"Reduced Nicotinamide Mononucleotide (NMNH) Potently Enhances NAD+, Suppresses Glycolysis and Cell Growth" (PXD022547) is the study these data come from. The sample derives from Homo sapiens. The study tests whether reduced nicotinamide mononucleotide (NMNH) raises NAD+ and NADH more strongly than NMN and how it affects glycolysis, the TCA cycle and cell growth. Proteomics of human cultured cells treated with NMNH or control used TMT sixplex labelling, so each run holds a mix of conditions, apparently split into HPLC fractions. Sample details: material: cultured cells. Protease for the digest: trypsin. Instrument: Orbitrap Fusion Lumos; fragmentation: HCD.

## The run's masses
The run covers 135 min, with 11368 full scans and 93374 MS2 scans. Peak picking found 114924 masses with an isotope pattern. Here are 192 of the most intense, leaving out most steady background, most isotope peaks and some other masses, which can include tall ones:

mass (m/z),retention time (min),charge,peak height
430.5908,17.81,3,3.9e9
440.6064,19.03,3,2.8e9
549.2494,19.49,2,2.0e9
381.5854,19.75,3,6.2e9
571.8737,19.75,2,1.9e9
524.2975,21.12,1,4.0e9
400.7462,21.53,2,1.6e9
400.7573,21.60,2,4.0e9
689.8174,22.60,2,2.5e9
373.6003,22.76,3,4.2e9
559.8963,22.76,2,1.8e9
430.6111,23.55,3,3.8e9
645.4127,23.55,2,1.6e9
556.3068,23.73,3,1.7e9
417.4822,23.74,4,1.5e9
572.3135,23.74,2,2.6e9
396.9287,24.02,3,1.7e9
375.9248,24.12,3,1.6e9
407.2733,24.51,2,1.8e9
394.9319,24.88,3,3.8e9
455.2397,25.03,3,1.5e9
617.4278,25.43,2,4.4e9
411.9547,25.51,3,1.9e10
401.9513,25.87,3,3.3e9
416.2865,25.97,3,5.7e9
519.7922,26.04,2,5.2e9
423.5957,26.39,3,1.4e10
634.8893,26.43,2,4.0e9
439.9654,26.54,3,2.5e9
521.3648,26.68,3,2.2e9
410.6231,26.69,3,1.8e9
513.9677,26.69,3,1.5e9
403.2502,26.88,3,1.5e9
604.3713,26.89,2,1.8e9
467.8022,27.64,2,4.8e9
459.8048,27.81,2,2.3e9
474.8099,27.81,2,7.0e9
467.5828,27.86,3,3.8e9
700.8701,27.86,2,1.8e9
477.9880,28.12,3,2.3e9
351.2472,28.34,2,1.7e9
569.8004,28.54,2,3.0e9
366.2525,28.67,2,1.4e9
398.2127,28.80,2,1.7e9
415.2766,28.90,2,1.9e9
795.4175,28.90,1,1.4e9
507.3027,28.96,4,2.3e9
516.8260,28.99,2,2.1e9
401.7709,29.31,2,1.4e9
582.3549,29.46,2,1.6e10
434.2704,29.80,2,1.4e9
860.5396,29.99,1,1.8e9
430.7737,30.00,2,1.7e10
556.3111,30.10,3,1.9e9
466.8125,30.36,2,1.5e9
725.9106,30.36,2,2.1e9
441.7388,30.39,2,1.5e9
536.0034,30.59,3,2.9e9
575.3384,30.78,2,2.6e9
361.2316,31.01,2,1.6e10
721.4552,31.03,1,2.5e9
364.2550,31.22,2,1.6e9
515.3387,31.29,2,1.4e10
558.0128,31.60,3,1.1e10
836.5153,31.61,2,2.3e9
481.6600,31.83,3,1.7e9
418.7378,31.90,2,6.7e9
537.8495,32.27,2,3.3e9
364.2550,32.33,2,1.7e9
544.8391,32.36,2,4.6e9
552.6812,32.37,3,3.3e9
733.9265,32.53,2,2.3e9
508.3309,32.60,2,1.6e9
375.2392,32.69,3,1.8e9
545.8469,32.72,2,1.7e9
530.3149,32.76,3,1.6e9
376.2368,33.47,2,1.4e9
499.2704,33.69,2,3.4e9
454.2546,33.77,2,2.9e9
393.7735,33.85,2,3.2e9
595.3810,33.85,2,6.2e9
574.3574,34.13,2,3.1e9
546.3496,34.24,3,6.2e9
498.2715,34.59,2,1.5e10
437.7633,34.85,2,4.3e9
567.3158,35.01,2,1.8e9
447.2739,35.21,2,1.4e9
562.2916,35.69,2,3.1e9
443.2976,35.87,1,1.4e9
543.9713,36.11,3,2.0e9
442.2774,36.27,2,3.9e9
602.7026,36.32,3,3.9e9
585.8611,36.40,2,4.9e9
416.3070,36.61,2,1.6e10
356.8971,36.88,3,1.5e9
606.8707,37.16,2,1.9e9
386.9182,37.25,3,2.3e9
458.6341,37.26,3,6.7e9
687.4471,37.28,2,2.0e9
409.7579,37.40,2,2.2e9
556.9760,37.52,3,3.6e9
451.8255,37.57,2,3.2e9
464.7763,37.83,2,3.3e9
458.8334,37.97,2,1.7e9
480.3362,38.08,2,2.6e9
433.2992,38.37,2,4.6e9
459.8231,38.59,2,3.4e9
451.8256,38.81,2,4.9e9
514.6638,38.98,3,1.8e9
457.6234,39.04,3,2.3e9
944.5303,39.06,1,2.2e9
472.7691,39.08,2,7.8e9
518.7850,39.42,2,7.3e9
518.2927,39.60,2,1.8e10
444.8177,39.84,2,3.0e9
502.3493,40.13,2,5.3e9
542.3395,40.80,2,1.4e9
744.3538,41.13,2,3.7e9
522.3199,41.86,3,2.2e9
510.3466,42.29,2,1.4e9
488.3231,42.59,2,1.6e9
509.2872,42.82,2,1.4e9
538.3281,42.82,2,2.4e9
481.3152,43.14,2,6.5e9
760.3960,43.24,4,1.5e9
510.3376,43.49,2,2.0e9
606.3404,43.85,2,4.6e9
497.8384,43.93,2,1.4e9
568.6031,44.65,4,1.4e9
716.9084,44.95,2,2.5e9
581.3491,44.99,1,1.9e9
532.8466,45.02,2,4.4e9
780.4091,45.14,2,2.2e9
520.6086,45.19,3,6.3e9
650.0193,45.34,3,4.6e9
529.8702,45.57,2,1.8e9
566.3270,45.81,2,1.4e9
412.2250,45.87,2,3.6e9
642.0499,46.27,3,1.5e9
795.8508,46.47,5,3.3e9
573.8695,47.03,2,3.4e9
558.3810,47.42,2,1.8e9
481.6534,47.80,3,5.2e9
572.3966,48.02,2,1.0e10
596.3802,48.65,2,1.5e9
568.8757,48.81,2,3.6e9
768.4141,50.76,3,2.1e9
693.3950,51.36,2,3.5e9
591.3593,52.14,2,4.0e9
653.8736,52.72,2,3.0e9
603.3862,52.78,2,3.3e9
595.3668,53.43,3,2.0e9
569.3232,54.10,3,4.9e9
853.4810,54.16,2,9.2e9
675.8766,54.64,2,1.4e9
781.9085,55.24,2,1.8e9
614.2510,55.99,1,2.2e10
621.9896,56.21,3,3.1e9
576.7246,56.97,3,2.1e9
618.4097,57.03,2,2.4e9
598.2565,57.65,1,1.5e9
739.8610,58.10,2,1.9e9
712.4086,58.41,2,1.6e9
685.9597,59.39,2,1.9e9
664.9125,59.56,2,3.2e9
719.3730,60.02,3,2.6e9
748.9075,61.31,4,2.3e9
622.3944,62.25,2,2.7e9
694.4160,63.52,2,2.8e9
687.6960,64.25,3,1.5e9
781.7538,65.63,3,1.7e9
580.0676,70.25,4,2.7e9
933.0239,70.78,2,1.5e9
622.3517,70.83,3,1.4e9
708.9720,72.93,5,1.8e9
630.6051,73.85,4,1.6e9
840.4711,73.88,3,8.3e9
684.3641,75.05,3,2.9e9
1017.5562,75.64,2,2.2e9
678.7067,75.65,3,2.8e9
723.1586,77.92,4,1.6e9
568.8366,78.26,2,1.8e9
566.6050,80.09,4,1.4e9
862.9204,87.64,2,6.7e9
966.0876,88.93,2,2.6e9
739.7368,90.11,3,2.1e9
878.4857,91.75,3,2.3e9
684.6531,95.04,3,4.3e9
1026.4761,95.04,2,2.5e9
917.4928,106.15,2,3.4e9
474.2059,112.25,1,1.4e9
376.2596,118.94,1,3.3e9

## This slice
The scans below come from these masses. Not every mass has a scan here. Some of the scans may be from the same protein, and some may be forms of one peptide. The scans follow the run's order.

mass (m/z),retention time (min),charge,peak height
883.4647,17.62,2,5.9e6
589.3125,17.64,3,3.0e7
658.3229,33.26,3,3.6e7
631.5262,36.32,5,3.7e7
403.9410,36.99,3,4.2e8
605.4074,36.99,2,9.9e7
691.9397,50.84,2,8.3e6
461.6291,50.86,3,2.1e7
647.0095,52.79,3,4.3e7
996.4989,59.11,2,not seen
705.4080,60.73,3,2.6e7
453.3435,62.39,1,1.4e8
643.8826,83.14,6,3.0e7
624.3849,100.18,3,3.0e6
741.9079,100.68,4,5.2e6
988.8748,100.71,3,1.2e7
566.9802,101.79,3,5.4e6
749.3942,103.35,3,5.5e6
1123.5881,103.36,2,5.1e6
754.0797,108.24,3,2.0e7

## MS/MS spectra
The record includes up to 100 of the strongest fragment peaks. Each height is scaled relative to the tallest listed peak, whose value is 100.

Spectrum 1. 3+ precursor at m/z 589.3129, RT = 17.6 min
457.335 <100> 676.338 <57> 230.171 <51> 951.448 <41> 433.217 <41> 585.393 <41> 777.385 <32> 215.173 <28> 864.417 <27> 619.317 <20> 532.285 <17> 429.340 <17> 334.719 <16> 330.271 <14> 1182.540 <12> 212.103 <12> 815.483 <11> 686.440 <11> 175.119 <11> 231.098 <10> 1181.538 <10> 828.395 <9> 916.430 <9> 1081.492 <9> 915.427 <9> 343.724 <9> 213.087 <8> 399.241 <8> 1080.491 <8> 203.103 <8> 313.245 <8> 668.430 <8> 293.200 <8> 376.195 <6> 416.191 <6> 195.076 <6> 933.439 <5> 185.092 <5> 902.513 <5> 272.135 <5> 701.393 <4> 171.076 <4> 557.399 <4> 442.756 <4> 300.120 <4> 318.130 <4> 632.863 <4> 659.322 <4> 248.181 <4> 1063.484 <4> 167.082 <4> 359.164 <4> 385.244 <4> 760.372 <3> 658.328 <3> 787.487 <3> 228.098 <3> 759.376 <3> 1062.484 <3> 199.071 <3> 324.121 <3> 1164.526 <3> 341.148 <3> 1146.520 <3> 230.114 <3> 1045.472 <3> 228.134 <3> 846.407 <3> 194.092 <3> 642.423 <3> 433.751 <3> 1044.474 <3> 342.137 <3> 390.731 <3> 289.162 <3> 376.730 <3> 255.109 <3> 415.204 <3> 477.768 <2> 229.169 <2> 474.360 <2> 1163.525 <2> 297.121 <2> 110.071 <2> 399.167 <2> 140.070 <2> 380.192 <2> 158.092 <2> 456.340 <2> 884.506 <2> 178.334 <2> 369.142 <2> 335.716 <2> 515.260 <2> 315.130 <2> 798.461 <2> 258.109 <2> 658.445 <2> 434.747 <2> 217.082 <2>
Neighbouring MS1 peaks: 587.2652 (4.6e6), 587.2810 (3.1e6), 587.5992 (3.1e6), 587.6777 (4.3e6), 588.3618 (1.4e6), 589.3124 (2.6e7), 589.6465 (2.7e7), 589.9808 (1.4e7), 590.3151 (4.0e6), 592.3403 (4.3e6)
Peaks accounted for:
- 175.119: y1 +R
- 289.162: y2 +N
- 376.195: y3 +S
- 433.217: y4 +G
- 532.285: y5 +V
- 619.317: y6 +S
- 676.338: y7 +G
- 777.385: y8 +T
- 864.417: y9 +S
- 951.448: y10 +S
- 1080.491: y11 +E
- 1181.538: y12 +T
- 457.335: b2 +K(+229.16)V
- 229.169: b2^2
- 585.393: b3 +Q
- 293.200: b3^2
- 686.440: b4 +T
- 343.724: b4^2
- 815.483: b5 +E
- 902.513: b6 +S
- 158.092: y1-17
- 272.135: y2-17
- 359.164: y3-17
- 415.204: y4-18
- 416.191: y4-17
- 515.260: y5-17
- 658.328: y7-18
- 759.376: y8-18
- 380.192: y8-18^2
- 846.407: y9-18
- 933.439: y10-18
- 1062.484: y11-18
- 1163.525: y12-18
- 668.430: b4-18
- 334.719: b4-18^2
- 798.461: b5-17
- 399.241: b5-18^2
- 884.506: b6-18
- 442.756: b6-18^2
- 330.271: a1
- 429.340: a2
- 557.399: a3
- 658.445: a4
- 787.487: a5
- 199.071: internal ES-18
- 203.103: internal TE-28
- 212.103: internal QT-18
- 213.087: internal TE-18
- 217.082: internal ES
- 228.134: internal VQ
- 230.114: internal QT
- 231.098: internal TE
- 300.120: internal TES-18
- 318.130: internal TES
- 230.171: intact tag
- 1063.484: y11-18+i
- 1081.492: y11+i
- 1164.526: y12-18+i
- 1182.540: y12+i
Possible sequences:
#1 K(+229.16)VQTESSTGSVGSNR: more likely than not, 75%
#2 (+229.16)-KVQTESSTGSVGSNR: less likely, 20%
These differ only in where the modification sits.
Source protein: Protein pelota homolog (PELO, Q9BRX2)

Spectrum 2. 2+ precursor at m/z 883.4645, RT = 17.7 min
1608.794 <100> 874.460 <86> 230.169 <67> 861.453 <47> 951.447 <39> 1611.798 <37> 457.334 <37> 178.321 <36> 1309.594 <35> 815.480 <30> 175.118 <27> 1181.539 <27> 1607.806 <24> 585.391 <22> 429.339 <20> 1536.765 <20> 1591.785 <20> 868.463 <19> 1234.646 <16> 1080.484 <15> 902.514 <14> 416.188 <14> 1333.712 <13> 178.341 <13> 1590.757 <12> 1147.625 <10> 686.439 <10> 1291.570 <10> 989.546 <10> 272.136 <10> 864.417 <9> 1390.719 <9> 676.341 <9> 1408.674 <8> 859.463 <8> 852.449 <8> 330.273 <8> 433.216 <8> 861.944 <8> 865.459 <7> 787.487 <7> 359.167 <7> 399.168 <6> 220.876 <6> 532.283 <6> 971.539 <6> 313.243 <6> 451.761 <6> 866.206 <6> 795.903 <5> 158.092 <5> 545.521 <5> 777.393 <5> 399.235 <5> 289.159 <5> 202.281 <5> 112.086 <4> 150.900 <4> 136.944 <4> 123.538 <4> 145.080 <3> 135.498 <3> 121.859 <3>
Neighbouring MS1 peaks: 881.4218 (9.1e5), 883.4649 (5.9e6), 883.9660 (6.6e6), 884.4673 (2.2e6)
Peaks accounted for:
- 175.118: y1 +R
- 289.159: y2 +N
- 433.216: y4 +GS
- 532.283: y5 +V
- 676.341: y7 +GS
- 777.393: y8 +T
- 864.417: y9 +S
- 951.447: y10 +S
- 1080.484: y11 +E
- 1181.539: y12 +T
- 1309.594: y13 +Q
- 1408.674: y14 +V
- 457.334: b2 +K(+229.16)V
- 585.391: b3 +Q
- 686.439: b4 +T
- 815.480: b5 +E
- 902.514: b6 +S
- 989.546: b7 +S
- 1147.625: b9 +TG
- 1234.646: b10 +S
- 1333.712: b11 +V
- 158.092: y1-17
- 272.136: y2-17
- 359.167: y3-17
- 416.188: y4-17
- 1291.570: y13-18
- 971.539: b7-18
- 330.273: a1
- 429.339: a2
- 787.487: a5
- 874.460: precursor-18^2
- 112.086: imm. R-17
- 230.169: intact tag
Possible sequences:
#1 K(+229.16)VQTESSTGSVGSNR: highly likely, 85%
#2 (+229.16)-KVQTESSTGSVGSNR: less likely, 10%
These differ only in where the modification sits.
Source protein: Protein pelota homolog (PELO, Q9BRX2)

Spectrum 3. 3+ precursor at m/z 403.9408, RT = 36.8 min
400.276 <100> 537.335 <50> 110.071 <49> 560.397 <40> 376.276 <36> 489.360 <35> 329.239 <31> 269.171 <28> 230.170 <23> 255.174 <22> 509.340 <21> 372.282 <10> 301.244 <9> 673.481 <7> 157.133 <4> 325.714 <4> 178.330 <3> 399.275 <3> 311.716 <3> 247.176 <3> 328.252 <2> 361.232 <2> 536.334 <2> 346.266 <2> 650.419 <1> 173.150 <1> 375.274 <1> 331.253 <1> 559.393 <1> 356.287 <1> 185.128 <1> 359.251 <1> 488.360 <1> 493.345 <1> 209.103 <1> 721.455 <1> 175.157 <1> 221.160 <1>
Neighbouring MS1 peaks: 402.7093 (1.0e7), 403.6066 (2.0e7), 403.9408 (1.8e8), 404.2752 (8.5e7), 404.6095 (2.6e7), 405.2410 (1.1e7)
Peaks accounted for:
- 376.276: y1 +K(+229.16)
- 489.360: y2 +L
- 560.397: y3 +A
- 673.481: y4 +L
- 329.239: b1 +(+229.16)-V
- 400.276: b2 +A
- 537.335: b3 +H
- 269.171: b3^2
- 650.419: b4 +L
- 325.714: b4^2
- 721.455: b5 +A
- 361.232: b5^2
- 359.251: y1-17
- 301.244: a1
- 372.282: a2
- 509.340: a3
- 157.133: internal LA-28
- 185.128: internal LA
- 209.103: internal AH
- 110.071: imm. H
- 230.170: intact tag
Possible sequences:
#1 (+229.16)-VAHLALK(+229.16): almost certain, 99%
Source protein: 26S proteasome non-ATPase regulatory subunit 4 (PSMD4, P55036) (or a close relative)

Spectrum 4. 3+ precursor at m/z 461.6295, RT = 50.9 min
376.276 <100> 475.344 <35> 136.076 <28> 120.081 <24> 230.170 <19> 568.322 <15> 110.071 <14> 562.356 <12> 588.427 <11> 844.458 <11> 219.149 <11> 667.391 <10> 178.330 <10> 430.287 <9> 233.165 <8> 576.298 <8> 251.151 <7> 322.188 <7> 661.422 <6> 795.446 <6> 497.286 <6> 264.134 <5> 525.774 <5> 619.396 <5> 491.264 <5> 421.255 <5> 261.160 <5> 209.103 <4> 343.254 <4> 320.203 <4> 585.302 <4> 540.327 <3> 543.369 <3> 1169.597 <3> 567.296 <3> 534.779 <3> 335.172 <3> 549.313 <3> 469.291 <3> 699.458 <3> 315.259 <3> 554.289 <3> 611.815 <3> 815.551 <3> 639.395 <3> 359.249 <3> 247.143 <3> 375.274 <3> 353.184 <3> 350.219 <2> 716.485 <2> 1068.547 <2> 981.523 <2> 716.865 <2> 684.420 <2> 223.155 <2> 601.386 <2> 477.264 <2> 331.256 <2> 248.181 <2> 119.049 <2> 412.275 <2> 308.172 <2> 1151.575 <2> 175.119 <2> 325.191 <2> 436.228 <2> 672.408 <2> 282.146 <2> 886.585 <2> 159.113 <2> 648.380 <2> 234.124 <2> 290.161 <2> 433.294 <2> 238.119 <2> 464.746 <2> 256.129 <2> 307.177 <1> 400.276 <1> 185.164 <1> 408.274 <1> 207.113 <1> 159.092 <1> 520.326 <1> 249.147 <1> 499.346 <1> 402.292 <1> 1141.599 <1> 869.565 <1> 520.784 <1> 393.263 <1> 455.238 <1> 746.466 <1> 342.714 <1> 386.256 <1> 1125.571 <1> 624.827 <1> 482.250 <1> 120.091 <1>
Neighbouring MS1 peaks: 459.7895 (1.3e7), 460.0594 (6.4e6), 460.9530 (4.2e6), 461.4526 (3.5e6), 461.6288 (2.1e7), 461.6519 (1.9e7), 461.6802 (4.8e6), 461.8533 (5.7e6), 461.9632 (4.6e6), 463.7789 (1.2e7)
Peaks accounted for:
- 376.276: y1 +K(+229.16)
- 475.344: y2 +V
- 588.427: y3 +L
- 716.485: y4 +Q
- 815.551: y5 +V
- 886.585: y6 +A
- 247.143: b2 +FV
- 497.286: b4 +LH
- 249.147: b4^2
- 568.322: b5 +A
- 667.391: b6 +V
- 795.446: b7 +Q
- 359.249: y1-17
- 699.458: y4-17
- 869.565: y6-17
- 325.191: b6-18^2
- 219.149: a2
- 469.291: a4
- 540.327: a5
- 639.395: a6
- 209.103: internal HA
- 223.155: internal LH-28
- 251.151: internal LH
- 308.172: internal HAV
- 322.188: internal LHA
- 350.219: internal VLH
- 421.255: internal VLHA
- 436.228: internal HAVQ
- 110.071: imm. H
- 120.081: imm. F
- 230.170: intact tag
Possible sequences:
#1 FVLHAVQLVK(+229.16): almost certain, 99%
Source protein: Tripeptidyl-peptidase 2 (TPP2, P29144)

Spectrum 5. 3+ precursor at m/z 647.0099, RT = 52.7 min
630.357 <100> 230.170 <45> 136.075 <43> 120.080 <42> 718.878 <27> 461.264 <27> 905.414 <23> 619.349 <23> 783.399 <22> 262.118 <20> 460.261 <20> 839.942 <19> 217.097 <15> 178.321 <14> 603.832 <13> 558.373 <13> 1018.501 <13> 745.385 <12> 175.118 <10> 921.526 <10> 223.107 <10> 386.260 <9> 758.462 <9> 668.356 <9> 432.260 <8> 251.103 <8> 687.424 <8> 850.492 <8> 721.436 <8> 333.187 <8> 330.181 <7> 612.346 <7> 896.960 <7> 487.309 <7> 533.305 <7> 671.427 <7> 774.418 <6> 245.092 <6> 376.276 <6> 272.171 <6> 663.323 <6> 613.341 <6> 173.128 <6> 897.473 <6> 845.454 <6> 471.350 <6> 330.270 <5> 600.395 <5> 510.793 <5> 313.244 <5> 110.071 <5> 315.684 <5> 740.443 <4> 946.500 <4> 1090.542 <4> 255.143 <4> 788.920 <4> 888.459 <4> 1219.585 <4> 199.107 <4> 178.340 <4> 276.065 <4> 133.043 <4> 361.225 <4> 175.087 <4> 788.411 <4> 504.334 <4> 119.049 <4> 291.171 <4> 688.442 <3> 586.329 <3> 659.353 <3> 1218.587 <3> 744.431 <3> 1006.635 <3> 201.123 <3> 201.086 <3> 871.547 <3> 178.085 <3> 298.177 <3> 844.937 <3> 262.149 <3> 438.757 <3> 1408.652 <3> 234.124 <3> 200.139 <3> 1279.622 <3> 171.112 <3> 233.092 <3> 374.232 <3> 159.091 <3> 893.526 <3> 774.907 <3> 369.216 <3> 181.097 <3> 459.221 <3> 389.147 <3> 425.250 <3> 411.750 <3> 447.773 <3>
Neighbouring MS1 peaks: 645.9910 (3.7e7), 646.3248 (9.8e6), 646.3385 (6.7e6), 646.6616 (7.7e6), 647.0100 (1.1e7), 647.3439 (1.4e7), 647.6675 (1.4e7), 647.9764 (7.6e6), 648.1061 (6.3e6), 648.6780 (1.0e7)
Peaks accounted for:
- 175.118: y1 +R
- 262.149: y2 +S
- 333.187: y3 +A
- 432.260: y4 +V
- 533.305: y5 +T
- 630.357: y6 +P
- 315.684: y6^2
- 745.385: y7 +D
- 905.414: y8 +C(+57.02)
- 1018.501: y9 +L
- 1218.587: y11 +EA
- 788.411: y12^2 +K(+229.16)
- 251.103: b2 +YS
- 721.436: b4 +LK(+229.16)
- 361.225: b4^2
- 850.492: b5 +E
- 921.526: b6 +A
- 461.264: b6^2
- 612.346: y6-18
- 613.341: y6-17
- 233.092: b2-18
- 223.107: a2
- 893.526: a6
- 298.177: internal PTV
- 369.216: internal PTVA
- 389.147: internal LC(+57.02)D
- 600.395: internal LK(+229.16)E
- 671.427: internal LK(+229.16)EA
- 687.424: internal SLK(+229.16)E
- 133.043: imm. C(cam)
- 136.075: imm. Y
- 230.170: intact tag
- 1219.585: y11+i
Possible sequences:
#1 YSLK(+229.16)EALC(+57.02)DPTVASR: almost certain, 99%
Source protein: Protein pelota homolog (PELO, Q9BRX2)

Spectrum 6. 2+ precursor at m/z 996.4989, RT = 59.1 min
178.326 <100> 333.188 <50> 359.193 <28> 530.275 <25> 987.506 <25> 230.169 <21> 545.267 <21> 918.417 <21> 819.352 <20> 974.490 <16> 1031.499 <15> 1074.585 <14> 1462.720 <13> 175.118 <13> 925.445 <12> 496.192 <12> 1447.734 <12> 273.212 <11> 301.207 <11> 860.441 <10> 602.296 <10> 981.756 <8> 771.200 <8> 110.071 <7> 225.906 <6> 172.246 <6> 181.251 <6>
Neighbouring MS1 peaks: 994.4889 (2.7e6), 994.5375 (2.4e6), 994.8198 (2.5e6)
Peaks accounted for:
- 175.118: y1 +R
- 333.188: y3 +TG
- 545.267: y5 +PD
- 860.441: y8 +TLT
- 1074.585: y10 +LT
- 1462.720: y13 +C(+57.02)EV
- 301.207: b1 +(+229.16)-A
- 530.275: b3 +ND
- 819.352: b5 +C(+57.02)E
- 918.417: b6 +V
- 1031.499: b7 +L
- 1447.734: b11
- 273.212: a1
- 987.506: precursor-18^2
- 230.169: intact tag
Possible sequences:
#1 (+229.16)-ANDC(+57.02)EVLTTLTPDTGR: almost certain, 99%
Source protein: 26S proteasome non-ATPase regulatory subunit 4 (PSMD4, P55036)

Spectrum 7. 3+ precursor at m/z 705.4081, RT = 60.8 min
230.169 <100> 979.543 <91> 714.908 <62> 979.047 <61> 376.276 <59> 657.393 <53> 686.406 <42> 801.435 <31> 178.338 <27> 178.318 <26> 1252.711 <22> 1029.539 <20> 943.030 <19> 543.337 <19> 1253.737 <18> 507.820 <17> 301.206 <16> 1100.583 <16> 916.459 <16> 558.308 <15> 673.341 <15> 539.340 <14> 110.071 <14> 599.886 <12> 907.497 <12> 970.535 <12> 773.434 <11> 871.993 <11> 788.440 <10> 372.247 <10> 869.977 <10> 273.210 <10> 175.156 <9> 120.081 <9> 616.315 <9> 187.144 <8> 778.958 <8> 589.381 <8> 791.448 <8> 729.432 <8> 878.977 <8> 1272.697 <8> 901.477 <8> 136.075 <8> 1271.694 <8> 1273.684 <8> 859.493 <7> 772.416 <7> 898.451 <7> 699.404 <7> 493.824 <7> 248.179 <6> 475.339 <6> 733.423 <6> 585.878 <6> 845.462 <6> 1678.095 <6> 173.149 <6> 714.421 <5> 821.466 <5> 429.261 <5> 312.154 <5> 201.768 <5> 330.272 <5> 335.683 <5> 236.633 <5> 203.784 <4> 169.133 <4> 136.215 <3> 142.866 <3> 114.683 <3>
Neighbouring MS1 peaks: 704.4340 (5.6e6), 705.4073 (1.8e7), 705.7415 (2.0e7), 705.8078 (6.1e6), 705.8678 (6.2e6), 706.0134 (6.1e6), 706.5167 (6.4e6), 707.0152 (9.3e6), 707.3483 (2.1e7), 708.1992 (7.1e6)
Peaks accounted for:
- 376.276: y1 +K(+229.16)
- 539.340: y2 +Y
- 686.406: y3 +F
- 801.435: y4 +D
- 916.459: y5 +D
- 1029.539: y6 +L
- 1100.583: y7 +A
- 729.432: y8^2 +K(+229.16)
- 778.958: y9^2 +V
- 871.993: y11^2 +GE
- 907.497: y12^2 +A
- 301.206: b1 +(+229.16)-A
- 372.247: b2 +A
- 429.261: b3 +G
- 558.308: b4 +E
- 507.820: b6^2 +VK(+229.16)
- 543.337: b7^2 +A
- 599.886: b8^2 +L
- 657.393: b9^2 +D
- 714.908: b10^2 +D
- 788.440: b11^2 +F
- 869.977: b12^2 +Y
- 898.451: y5-18
- 273.210: a1
- 699.404: precursor-18^3
- 120.081: imm. F
- 136.075: imm. Y
- 230.169: intact tag
Possible sequences:
#1 (+229.16)-AAGEVK(+229.16)ALDDFYK(+229.16): almost certain, 99%
Source protein: Protein pelota homolog (PELO, Q9BRX2)

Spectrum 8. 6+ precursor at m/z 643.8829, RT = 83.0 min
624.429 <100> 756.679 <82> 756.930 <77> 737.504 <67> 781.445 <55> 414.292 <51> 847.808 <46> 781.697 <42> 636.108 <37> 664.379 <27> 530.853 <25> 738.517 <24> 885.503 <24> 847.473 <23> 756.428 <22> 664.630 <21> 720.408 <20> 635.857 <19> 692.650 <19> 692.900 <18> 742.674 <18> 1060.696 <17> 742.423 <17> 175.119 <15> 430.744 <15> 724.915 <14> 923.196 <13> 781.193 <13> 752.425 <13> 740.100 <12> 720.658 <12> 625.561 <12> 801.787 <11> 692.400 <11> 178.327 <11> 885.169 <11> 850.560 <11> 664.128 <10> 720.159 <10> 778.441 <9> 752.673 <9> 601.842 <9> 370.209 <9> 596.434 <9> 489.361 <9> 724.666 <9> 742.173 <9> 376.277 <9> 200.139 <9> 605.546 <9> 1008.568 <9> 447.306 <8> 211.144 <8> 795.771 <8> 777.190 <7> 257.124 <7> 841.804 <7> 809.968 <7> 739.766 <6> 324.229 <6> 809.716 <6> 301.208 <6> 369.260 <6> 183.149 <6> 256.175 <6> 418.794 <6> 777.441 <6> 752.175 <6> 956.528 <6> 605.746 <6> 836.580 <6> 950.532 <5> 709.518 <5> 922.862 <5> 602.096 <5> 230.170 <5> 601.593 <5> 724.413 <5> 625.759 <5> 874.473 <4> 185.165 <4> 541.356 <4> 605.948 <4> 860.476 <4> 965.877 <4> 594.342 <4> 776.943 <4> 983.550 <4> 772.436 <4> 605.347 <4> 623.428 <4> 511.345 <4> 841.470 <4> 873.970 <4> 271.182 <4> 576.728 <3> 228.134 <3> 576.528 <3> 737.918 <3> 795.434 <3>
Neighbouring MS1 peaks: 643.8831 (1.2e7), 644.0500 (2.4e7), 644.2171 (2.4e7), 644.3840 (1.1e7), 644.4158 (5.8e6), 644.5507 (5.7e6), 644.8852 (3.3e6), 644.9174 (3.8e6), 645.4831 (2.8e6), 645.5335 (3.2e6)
Peaks accounted for: no assignments
Possible sequences: none found

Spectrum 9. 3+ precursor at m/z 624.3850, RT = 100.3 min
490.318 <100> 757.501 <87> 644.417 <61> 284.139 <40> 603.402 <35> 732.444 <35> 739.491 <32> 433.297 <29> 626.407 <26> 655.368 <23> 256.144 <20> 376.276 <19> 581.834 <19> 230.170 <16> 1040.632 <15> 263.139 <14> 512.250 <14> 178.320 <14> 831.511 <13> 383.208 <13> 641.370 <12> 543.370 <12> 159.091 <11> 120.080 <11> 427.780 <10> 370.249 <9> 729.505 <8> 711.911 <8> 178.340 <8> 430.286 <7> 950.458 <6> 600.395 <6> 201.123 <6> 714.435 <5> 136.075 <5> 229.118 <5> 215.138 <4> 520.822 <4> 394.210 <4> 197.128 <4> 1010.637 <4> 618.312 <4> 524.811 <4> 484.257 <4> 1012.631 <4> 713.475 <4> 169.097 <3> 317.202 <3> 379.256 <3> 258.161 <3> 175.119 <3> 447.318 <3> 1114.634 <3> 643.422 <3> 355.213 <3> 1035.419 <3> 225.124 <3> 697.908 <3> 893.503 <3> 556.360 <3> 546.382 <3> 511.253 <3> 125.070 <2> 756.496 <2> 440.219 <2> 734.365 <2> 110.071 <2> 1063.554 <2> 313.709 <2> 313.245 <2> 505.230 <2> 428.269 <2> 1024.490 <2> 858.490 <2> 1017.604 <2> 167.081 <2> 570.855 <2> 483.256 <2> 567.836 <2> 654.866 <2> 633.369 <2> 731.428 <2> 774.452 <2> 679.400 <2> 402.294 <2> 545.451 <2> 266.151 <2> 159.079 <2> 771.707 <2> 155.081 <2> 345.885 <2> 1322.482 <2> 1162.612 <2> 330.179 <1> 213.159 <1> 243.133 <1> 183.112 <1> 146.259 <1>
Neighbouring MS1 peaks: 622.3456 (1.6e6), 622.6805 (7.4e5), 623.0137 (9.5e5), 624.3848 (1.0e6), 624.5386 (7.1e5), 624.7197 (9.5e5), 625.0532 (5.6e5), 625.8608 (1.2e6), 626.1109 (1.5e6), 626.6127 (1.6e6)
Peaks accounted for:
- 376.276: y1 +K(+229.16)
- 433.297: y2 +G
- 490.318: y3 +G
- 603.402: y4 +L
- 732.444: y5 +E
- 831.511: y6 +V
- 317.202: b1 +(+229.16)-S
- 430.286: b2 +I
- 543.370: b3 +L
- 644.417: b4 +T
- 757.501: b5 +I
- 1040.632: b7 +PW
- 714.435: y5-18
- 626.407: b4-18
- 739.491: b5-18
- 402.294: a2
- 729.505: a5
- 1012.631: a7
- 197.128: internal LT-18
- 201.123: internal VE-28
- 215.138: internal LT
- 225.124: internal EL-18
- 229.118: internal VE
- 243.133: internal EL
- 256.144: internal PW-28
- 284.139: internal PW
- 383.208: internal PWV
- 512.250: internal PWVE
- 159.091: imm. W
- 230.170: intact tag
Possible sequences:
#1 (+229.16)-SILTIPWVELGGK(+229.16): almost certain, 99%
Source protein: Oxysterol-binding protein-related protein 10 (OSBPL10, Q9BXB5)

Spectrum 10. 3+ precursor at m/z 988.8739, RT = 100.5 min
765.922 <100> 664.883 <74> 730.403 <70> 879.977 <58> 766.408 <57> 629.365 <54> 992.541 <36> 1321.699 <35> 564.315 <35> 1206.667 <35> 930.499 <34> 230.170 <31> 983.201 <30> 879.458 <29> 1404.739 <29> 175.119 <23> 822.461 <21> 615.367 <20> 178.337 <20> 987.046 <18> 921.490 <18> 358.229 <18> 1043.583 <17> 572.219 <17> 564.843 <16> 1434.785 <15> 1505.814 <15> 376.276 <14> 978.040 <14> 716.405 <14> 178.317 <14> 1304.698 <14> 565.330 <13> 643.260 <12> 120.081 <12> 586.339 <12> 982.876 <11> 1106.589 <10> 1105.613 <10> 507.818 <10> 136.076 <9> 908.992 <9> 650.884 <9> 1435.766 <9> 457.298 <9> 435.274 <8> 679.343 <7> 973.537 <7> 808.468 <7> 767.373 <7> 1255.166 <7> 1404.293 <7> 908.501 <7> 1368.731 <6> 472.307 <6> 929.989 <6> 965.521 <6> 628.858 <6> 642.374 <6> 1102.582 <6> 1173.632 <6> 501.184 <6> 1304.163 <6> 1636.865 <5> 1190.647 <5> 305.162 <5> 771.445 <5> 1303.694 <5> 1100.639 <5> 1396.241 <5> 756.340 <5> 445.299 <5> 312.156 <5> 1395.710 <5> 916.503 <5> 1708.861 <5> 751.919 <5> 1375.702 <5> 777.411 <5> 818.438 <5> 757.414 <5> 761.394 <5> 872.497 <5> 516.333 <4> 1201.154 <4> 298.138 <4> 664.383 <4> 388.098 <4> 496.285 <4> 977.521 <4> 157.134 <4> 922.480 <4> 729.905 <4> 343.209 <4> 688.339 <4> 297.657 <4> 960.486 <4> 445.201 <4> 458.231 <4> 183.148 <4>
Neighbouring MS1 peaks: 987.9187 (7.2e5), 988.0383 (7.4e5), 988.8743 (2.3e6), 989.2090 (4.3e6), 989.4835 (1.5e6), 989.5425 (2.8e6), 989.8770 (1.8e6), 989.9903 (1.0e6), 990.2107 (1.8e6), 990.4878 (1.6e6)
Peaks accounted for:
- 175.119: y1 +R
- 435.274: y3 +LF
- 564.315: y4 +E
- 679.343: y5 +D
- 879.458: y7 +IS
- 992.541: y8 +L
- 1105.613: y9 +L
- 1206.667: y10 +T
- 1321.699: y11 +D
- 1434.785: y12 +I
- 1505.814: y13 +A
- 1636.865: y14 +M
- 358.229: b1 +(+229.16)-Q
- 457.298: b2 +V
- 586.339: b3 +E
- 472.307: b4^2 +K(+229.16)
- 507.818: b5^2 +A
- 564.843: b6^2 +N
- 629.365: b7^2 +E
- 664.883: b8^2 +A
- 730.403: b9^2 +M
- 765.922: b10^2 +A
- 822.461: b11^2 +I
- 879.977: b12^2 +D
- 930.499: b13^2 +T
- 987.046: b14^2 +L
- 1043.583: b15^2 +L
- 1201.154: b18^2 +ISD
- 305.162: y2-17
- 1303.694: y11-18
- 757.414: b10-17^2
- 921.490: b13-18^2
- 978.040: b14-18^2
- 982.876: precursor-18^3
- 983.201: precursor-17^3
- 120.081: imm. F
- 230.170: intact tag
Possible sequences:
#1 (+229.16)-QVEK(+229.16)ANEAMAIDTLLISDELFR: almost certain, 99%
Source protein: Protein pelota homolog (PELO, Q9BRX2)

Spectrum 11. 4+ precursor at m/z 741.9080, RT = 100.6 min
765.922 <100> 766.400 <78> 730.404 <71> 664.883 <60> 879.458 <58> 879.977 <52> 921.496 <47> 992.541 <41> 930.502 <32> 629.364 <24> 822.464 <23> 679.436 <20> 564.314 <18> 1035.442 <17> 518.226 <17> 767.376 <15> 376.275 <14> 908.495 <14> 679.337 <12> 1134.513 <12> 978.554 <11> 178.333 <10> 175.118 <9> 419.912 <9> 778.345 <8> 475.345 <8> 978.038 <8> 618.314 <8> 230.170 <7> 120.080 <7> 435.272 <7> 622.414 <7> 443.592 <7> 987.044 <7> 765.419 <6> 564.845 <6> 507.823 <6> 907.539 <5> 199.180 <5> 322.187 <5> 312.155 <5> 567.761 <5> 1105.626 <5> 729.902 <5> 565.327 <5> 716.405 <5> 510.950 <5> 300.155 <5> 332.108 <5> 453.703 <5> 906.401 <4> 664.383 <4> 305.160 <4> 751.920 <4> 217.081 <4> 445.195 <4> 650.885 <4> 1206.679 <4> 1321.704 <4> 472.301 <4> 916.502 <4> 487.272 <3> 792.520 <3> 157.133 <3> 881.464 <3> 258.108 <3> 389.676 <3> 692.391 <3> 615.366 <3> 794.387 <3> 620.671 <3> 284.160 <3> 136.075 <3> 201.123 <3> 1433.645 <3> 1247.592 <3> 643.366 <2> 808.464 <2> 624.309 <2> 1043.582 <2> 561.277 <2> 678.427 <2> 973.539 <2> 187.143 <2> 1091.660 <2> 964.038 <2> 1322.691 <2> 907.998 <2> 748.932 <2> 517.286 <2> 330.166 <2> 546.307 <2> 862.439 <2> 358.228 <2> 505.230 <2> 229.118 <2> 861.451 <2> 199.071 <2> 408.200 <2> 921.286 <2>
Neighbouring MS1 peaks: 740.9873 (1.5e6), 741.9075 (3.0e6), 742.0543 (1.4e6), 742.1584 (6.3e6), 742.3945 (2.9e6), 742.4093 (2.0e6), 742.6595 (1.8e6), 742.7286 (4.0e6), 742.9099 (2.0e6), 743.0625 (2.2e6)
Same neutral mass as scan 10, at another charge and at about the same time. Shared peaks include scan 10's y3, y4, y5, y7, y8, y9, y10 and y11.
Peaks accounted for:
- 175.118: y1 +R
- 322.187: y2 +F
- 435.272: y3 +L
- 564.314: y4 +E
- 679.337: y5 +D
- 879.458: y7 +IS
- 992.541: y8 +L
- 1105.626: y9 +L
- 1206.679: y10 +T
- 1321.704: y11 +D
- 358.228: b1 +(+229.16)-Q
- 472.301: b4^2 +VEK(+229.16)
- 507.823: b5^2 +A
- 564.845: b6^2 +N
- 629.364: b7^2 +E
- 664.883: b8^2 +A
- 730.404: b9^2 +M
- 765.922: b10^2 +A
- 822.464: b11^2 +I
- 879.977: b12^2 +D
- 930.502: b13^2 +T
- 987.044: b14^2 +L
- 1043.582: b15^2 +L
- 305.160: y2-17
- 546.307: y4-18
- 861.451: y7-18
- 862.439: y7-17
- 921.496: b13-18^2
- 978.038: b14-18^2
- 199.071: internal DT-18
- 201.123: internal IS
- 217.081: internal DT
- 229.118: internal VE
- 300.155: internal AID
- 312.155: internal IDT-18
- 330.166: internal IDT
- 332.108: internal SDE
- 445.195: internal ISDE
- 505.230: internal DELF
- 120.080: imm. F
- 230.170: intact tag
Possible sequences:
#1 (+229.16)-QVEK(+229.16)ANEAMAIDTLLISDELFR: almost certain, 99%
Source protein: Protein pelota homolog (PELO, Q9BRX2)

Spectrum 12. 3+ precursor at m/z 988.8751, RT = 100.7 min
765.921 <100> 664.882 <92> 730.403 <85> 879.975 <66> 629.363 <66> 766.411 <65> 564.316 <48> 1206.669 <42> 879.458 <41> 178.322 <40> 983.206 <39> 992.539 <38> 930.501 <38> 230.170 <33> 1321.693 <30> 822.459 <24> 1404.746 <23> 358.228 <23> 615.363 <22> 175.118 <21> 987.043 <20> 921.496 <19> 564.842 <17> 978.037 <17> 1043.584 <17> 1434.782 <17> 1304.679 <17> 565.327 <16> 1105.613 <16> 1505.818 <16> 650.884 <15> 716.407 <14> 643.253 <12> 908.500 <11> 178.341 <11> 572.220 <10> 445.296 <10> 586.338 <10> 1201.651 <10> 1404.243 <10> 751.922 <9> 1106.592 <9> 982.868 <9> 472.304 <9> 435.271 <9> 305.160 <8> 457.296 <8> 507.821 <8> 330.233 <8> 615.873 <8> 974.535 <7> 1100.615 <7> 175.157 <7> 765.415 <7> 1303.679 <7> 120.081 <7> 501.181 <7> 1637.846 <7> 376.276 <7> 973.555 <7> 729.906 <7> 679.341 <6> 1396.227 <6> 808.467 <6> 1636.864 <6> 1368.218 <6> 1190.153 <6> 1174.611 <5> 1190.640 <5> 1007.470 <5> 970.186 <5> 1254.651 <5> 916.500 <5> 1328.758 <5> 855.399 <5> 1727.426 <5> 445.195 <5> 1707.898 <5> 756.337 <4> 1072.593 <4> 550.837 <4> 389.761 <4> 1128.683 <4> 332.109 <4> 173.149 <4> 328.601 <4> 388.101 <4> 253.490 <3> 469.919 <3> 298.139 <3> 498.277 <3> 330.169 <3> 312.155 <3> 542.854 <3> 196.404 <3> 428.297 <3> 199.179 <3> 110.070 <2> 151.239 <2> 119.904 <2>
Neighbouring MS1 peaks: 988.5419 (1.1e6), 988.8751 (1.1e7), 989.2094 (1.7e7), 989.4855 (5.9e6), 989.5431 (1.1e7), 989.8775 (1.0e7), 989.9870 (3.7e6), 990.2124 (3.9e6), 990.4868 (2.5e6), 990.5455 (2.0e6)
Same neutral mass as scan 11, in a different charge state and at about the same time. Recurring here: that scan's y1, y3, y4, y5, y7, y8, y10 and y11.
Peaks accounted for:
- 175.118: y1 +R
- 435.271: y3 +LF
- 564.316: y4 +E
- 679.341: y5 +D
- 879.458: y7 +IS
- 992.539: y8 +L
- 1206.669: y10 +TL
- 1321.693: y11 +D
- 1434.782: y12 +I
- 1505.818: y13 +A
- 1636.864: y14 +M
- 1707.898: y15 +A
- 1190.153: y19^2
- 358.228: b1 +(+229.16)-Q
- 457.296: b2 +V
- 586.338: b3 +E
- 472.304: b4^2 +K(+229.16)
- 507.821: b5^2 +A
- 1128.683: b6 +N
- 564.842: b6^2
- 629.363: b7^2 +E
- 1328.758: b8 +A
- 664.882: b8^2
- 730.403: b9^2 +M
- 765.921: b10^2 +A
- 822.459: b11^2 +I
- 879.975: b12^2 +D
- 930.501: b13^2 +T
- 987.043: b14^2 +L
- 1043.584: b15^2 +L
- 305.160: y2-17
- 974.535: y8-18
- 1303.679: y11-18
- 1304.679: y11-17
- 921.496: b13-18^2
- 978.037: b14-18^2
- 330.233: a1
- 982.868: precursor-18^3
- 983.206: precursor-17^3
- 312.155: internal IDT-18
- 330.169: internal IDT
- 332.109: internal SDE
- 445.195: internal ISDE
- 120.081: imm. F
- 230.170: intact tag
Possible sequences:
#1 (+229.16)-QVEK(+229.16)ANEAMAIDTLLISDELFR: almost certain, 99%
Source protein: Protein pelota homolog (PELO, Q9BRX2)

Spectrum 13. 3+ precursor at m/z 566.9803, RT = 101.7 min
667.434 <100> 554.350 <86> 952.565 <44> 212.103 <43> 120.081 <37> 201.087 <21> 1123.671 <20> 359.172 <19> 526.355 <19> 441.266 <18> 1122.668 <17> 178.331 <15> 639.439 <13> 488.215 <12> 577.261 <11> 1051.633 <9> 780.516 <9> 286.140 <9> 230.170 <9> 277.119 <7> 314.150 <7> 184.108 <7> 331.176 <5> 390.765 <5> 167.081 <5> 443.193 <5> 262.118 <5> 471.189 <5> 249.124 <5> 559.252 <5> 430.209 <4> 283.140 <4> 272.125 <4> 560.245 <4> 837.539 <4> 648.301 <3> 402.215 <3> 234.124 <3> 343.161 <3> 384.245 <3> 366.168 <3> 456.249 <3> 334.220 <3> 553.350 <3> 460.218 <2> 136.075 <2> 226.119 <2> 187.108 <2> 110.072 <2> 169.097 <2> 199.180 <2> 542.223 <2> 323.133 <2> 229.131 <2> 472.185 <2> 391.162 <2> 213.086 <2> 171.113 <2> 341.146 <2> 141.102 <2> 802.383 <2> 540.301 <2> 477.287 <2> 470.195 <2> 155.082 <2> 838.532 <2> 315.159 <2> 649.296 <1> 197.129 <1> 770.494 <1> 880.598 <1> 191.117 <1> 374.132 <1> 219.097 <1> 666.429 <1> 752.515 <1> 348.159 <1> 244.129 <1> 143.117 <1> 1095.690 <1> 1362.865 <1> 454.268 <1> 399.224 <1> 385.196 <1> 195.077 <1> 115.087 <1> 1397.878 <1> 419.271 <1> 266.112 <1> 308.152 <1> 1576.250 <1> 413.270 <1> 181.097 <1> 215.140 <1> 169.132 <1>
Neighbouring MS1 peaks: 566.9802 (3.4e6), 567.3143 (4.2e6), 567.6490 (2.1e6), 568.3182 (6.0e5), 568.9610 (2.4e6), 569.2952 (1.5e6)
Peaks accounted for:
- 460.218: y7^2
- 554.350: b3 +(+229.16)-NLP
- 667.434: b4 +L
- 780.516: b5 +I
- 526.355: a3
- 639.439: a4
- 230.170: intact tag
Possible sequences:
#1 (+229.16)-NLPLIRC(+57.02)QENGR: about even, 55%
Source protein: Brevican core protein (BCAN, Q96GW7), if the peptide is right

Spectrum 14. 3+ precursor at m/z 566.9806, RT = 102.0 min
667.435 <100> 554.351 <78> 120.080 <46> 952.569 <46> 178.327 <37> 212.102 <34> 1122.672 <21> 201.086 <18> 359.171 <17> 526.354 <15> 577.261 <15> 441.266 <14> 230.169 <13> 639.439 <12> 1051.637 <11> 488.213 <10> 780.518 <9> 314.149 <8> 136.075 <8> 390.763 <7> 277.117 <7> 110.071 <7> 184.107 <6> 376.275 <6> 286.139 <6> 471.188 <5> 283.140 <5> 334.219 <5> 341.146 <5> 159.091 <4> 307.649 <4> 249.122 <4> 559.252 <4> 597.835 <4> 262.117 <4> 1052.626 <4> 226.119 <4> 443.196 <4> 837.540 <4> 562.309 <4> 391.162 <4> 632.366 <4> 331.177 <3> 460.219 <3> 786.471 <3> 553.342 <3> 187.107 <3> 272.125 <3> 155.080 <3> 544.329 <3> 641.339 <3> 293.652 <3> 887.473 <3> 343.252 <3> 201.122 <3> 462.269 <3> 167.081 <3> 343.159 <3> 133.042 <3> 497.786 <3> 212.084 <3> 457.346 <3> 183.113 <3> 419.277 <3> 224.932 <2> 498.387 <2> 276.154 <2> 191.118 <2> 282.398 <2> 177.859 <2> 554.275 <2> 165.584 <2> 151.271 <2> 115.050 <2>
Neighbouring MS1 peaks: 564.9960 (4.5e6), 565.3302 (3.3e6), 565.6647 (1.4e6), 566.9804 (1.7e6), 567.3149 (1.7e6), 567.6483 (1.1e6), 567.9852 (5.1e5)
Peaks accounted for:
- 460.219: y7^2
- 554.351: b3 +(+229.16)-NLP
- 667.435: b4 +L
- 780.518: b5 +I
- 526.354: a3
- 639.439: a4
- 133.042: imm. C(cam)
- 230.169: intact tag
Possible sequences:
#1 (+229.16)-NLPLIRC(+57.02)QENGR: about even, 60%
Source protein: Brevican core protein (BCAN, Q96GW7), if the peptide is right

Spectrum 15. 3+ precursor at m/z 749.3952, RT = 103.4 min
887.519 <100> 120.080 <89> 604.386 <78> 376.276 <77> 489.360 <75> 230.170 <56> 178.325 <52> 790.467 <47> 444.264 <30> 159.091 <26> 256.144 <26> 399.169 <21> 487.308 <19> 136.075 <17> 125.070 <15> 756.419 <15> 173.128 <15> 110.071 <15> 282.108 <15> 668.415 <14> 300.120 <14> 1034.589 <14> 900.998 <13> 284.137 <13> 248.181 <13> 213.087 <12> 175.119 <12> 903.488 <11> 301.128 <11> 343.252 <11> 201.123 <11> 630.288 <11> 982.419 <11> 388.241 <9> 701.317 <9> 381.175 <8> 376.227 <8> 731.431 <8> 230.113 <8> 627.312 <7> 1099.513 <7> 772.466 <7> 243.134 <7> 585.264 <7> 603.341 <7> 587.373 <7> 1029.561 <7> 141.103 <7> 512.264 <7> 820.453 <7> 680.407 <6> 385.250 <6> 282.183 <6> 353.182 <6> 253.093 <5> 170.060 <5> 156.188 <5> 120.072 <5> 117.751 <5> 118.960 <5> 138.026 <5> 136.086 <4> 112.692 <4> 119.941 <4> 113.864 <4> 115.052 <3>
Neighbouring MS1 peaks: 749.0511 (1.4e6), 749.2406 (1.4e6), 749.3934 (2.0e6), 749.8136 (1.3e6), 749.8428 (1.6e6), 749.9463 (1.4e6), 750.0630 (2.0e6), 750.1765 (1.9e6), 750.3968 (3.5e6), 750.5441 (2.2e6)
Peaks accounted for:
- 376.276: y1 +K(+229.16)
- 489.360: y2 +L
- 604.386: y3 +D
- 790.467: y4 +W
- 887.519: y5 +P
- 444.264: y5^2
- 1034.589: y6 +F
- 301.128: b2 +WN
- 630.288: b5 +SLE
- 1099.513: b10
- 982.419: b9-18
- 173.128: internal SL-28
- 201.123: internal SL
- 213.087: internal PD
- 243.134: internal LE
- 256.144: internal PW-28
- 282.108: internal PDS-18
- 284.137: internal PW
- 300.120: internal PDS
- 399.169: internal PWD
- 120.080: imm. F
- 159.091: imm. W
- 230.170: intact tag
Possible sequences:
#1 WNSLEAPDSVLFPWDLK(+229.16): almost certain, 99%
Source protein: Iron-responsive element-binding protein 2 (IREB2, P48200)

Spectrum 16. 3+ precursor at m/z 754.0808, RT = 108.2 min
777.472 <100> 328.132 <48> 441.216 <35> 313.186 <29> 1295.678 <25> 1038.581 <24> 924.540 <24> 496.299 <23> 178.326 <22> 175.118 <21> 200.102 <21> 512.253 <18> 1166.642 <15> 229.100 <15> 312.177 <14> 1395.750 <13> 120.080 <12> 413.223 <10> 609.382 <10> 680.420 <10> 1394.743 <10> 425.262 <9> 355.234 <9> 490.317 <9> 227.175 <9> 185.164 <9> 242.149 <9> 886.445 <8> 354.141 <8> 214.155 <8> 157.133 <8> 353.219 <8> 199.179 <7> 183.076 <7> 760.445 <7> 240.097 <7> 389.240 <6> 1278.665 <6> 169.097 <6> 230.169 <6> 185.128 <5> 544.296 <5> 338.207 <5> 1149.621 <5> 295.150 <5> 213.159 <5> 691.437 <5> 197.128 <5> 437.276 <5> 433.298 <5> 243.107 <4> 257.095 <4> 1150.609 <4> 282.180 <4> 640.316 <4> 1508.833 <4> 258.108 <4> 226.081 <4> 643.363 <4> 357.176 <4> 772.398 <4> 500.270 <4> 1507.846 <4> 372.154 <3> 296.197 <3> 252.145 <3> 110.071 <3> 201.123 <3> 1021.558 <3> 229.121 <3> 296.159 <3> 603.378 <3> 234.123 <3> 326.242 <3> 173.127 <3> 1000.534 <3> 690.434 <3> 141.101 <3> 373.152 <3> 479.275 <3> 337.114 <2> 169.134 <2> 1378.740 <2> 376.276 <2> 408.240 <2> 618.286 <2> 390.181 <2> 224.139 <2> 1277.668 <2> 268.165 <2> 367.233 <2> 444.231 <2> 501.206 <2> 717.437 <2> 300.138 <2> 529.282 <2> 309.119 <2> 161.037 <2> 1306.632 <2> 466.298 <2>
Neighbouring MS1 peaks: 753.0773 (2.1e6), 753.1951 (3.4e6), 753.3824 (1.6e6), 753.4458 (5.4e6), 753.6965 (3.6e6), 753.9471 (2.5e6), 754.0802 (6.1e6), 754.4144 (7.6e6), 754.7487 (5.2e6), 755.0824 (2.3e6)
Peaks accounted for: no assignments
Possible sequences: not identified

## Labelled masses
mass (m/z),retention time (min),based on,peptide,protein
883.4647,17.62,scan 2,K(+229.16)VQTESSTGSVGSNR (site uncertain),PELO
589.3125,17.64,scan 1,K(+229.16)VQTESSTGSVGSNR (site uncertain),PELO
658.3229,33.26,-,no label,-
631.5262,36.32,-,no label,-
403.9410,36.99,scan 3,(+229.16)-VAHLALK(+229.16),PSMD4 (or a close relative)
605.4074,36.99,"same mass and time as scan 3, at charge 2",(+229.16)-VAHLALK(+229.16),PSMD4 (or a close relative)
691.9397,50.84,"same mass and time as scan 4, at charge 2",FVLHAVQLVK(+229.16),TPP2
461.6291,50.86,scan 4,FVLHAVQLVK(+229.16),TPP2
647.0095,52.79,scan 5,YSLK(+229.16)EALC(+57.02)DPTVASR,PELO
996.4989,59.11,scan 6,(+229.16)-ANDC(+57.02)EVLTTLTPDTGR,PSMD4
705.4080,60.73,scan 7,(+229.16)-AAGEVK(+229.16)ALDDFYK(+229.16),PELO
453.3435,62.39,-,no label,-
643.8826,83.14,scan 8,no label,-
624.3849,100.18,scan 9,(+229.16)-SILTIPWVELGGK(+229.16),OSBPL10
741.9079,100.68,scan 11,(+229.16)-QVEK(+229.16)ANEAMAIDTLLISDELFR,PELO
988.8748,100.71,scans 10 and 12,(+229.16)-QVEK(+229.16)ANEAMAIDTLLISDELFR,PELO
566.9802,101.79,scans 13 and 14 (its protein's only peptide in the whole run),(+229.16)-NLPLIRC(+57.02)QENGR (uncertain),"BCAN, if the peptide is right (rests on one peptide)"
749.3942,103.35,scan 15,WNSLEAPDSVLFPWDLK(+229.16),IREB2
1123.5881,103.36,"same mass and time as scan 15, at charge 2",WNSLEAPDSVLFPWDLK(+229.16),IREB2
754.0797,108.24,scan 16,no label,-

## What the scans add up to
- Scans 1, 2, 5, 7, 10, 11 and 12: 4 peptides of Protein pelota homolog (PELO, Q9BRX2). These scans cover residues 46-60, 251-265, 271-283 and 298-319 of its 385 residues.
- Scans 3 and 6: 2 peptides of 26S proteasome non-ATPase regulatory subunit 4 (PSMD4, P55036). These scans cover residues 55-70 and 92-98 of its 377 residues. 1 of the peptides could also come from a close relative.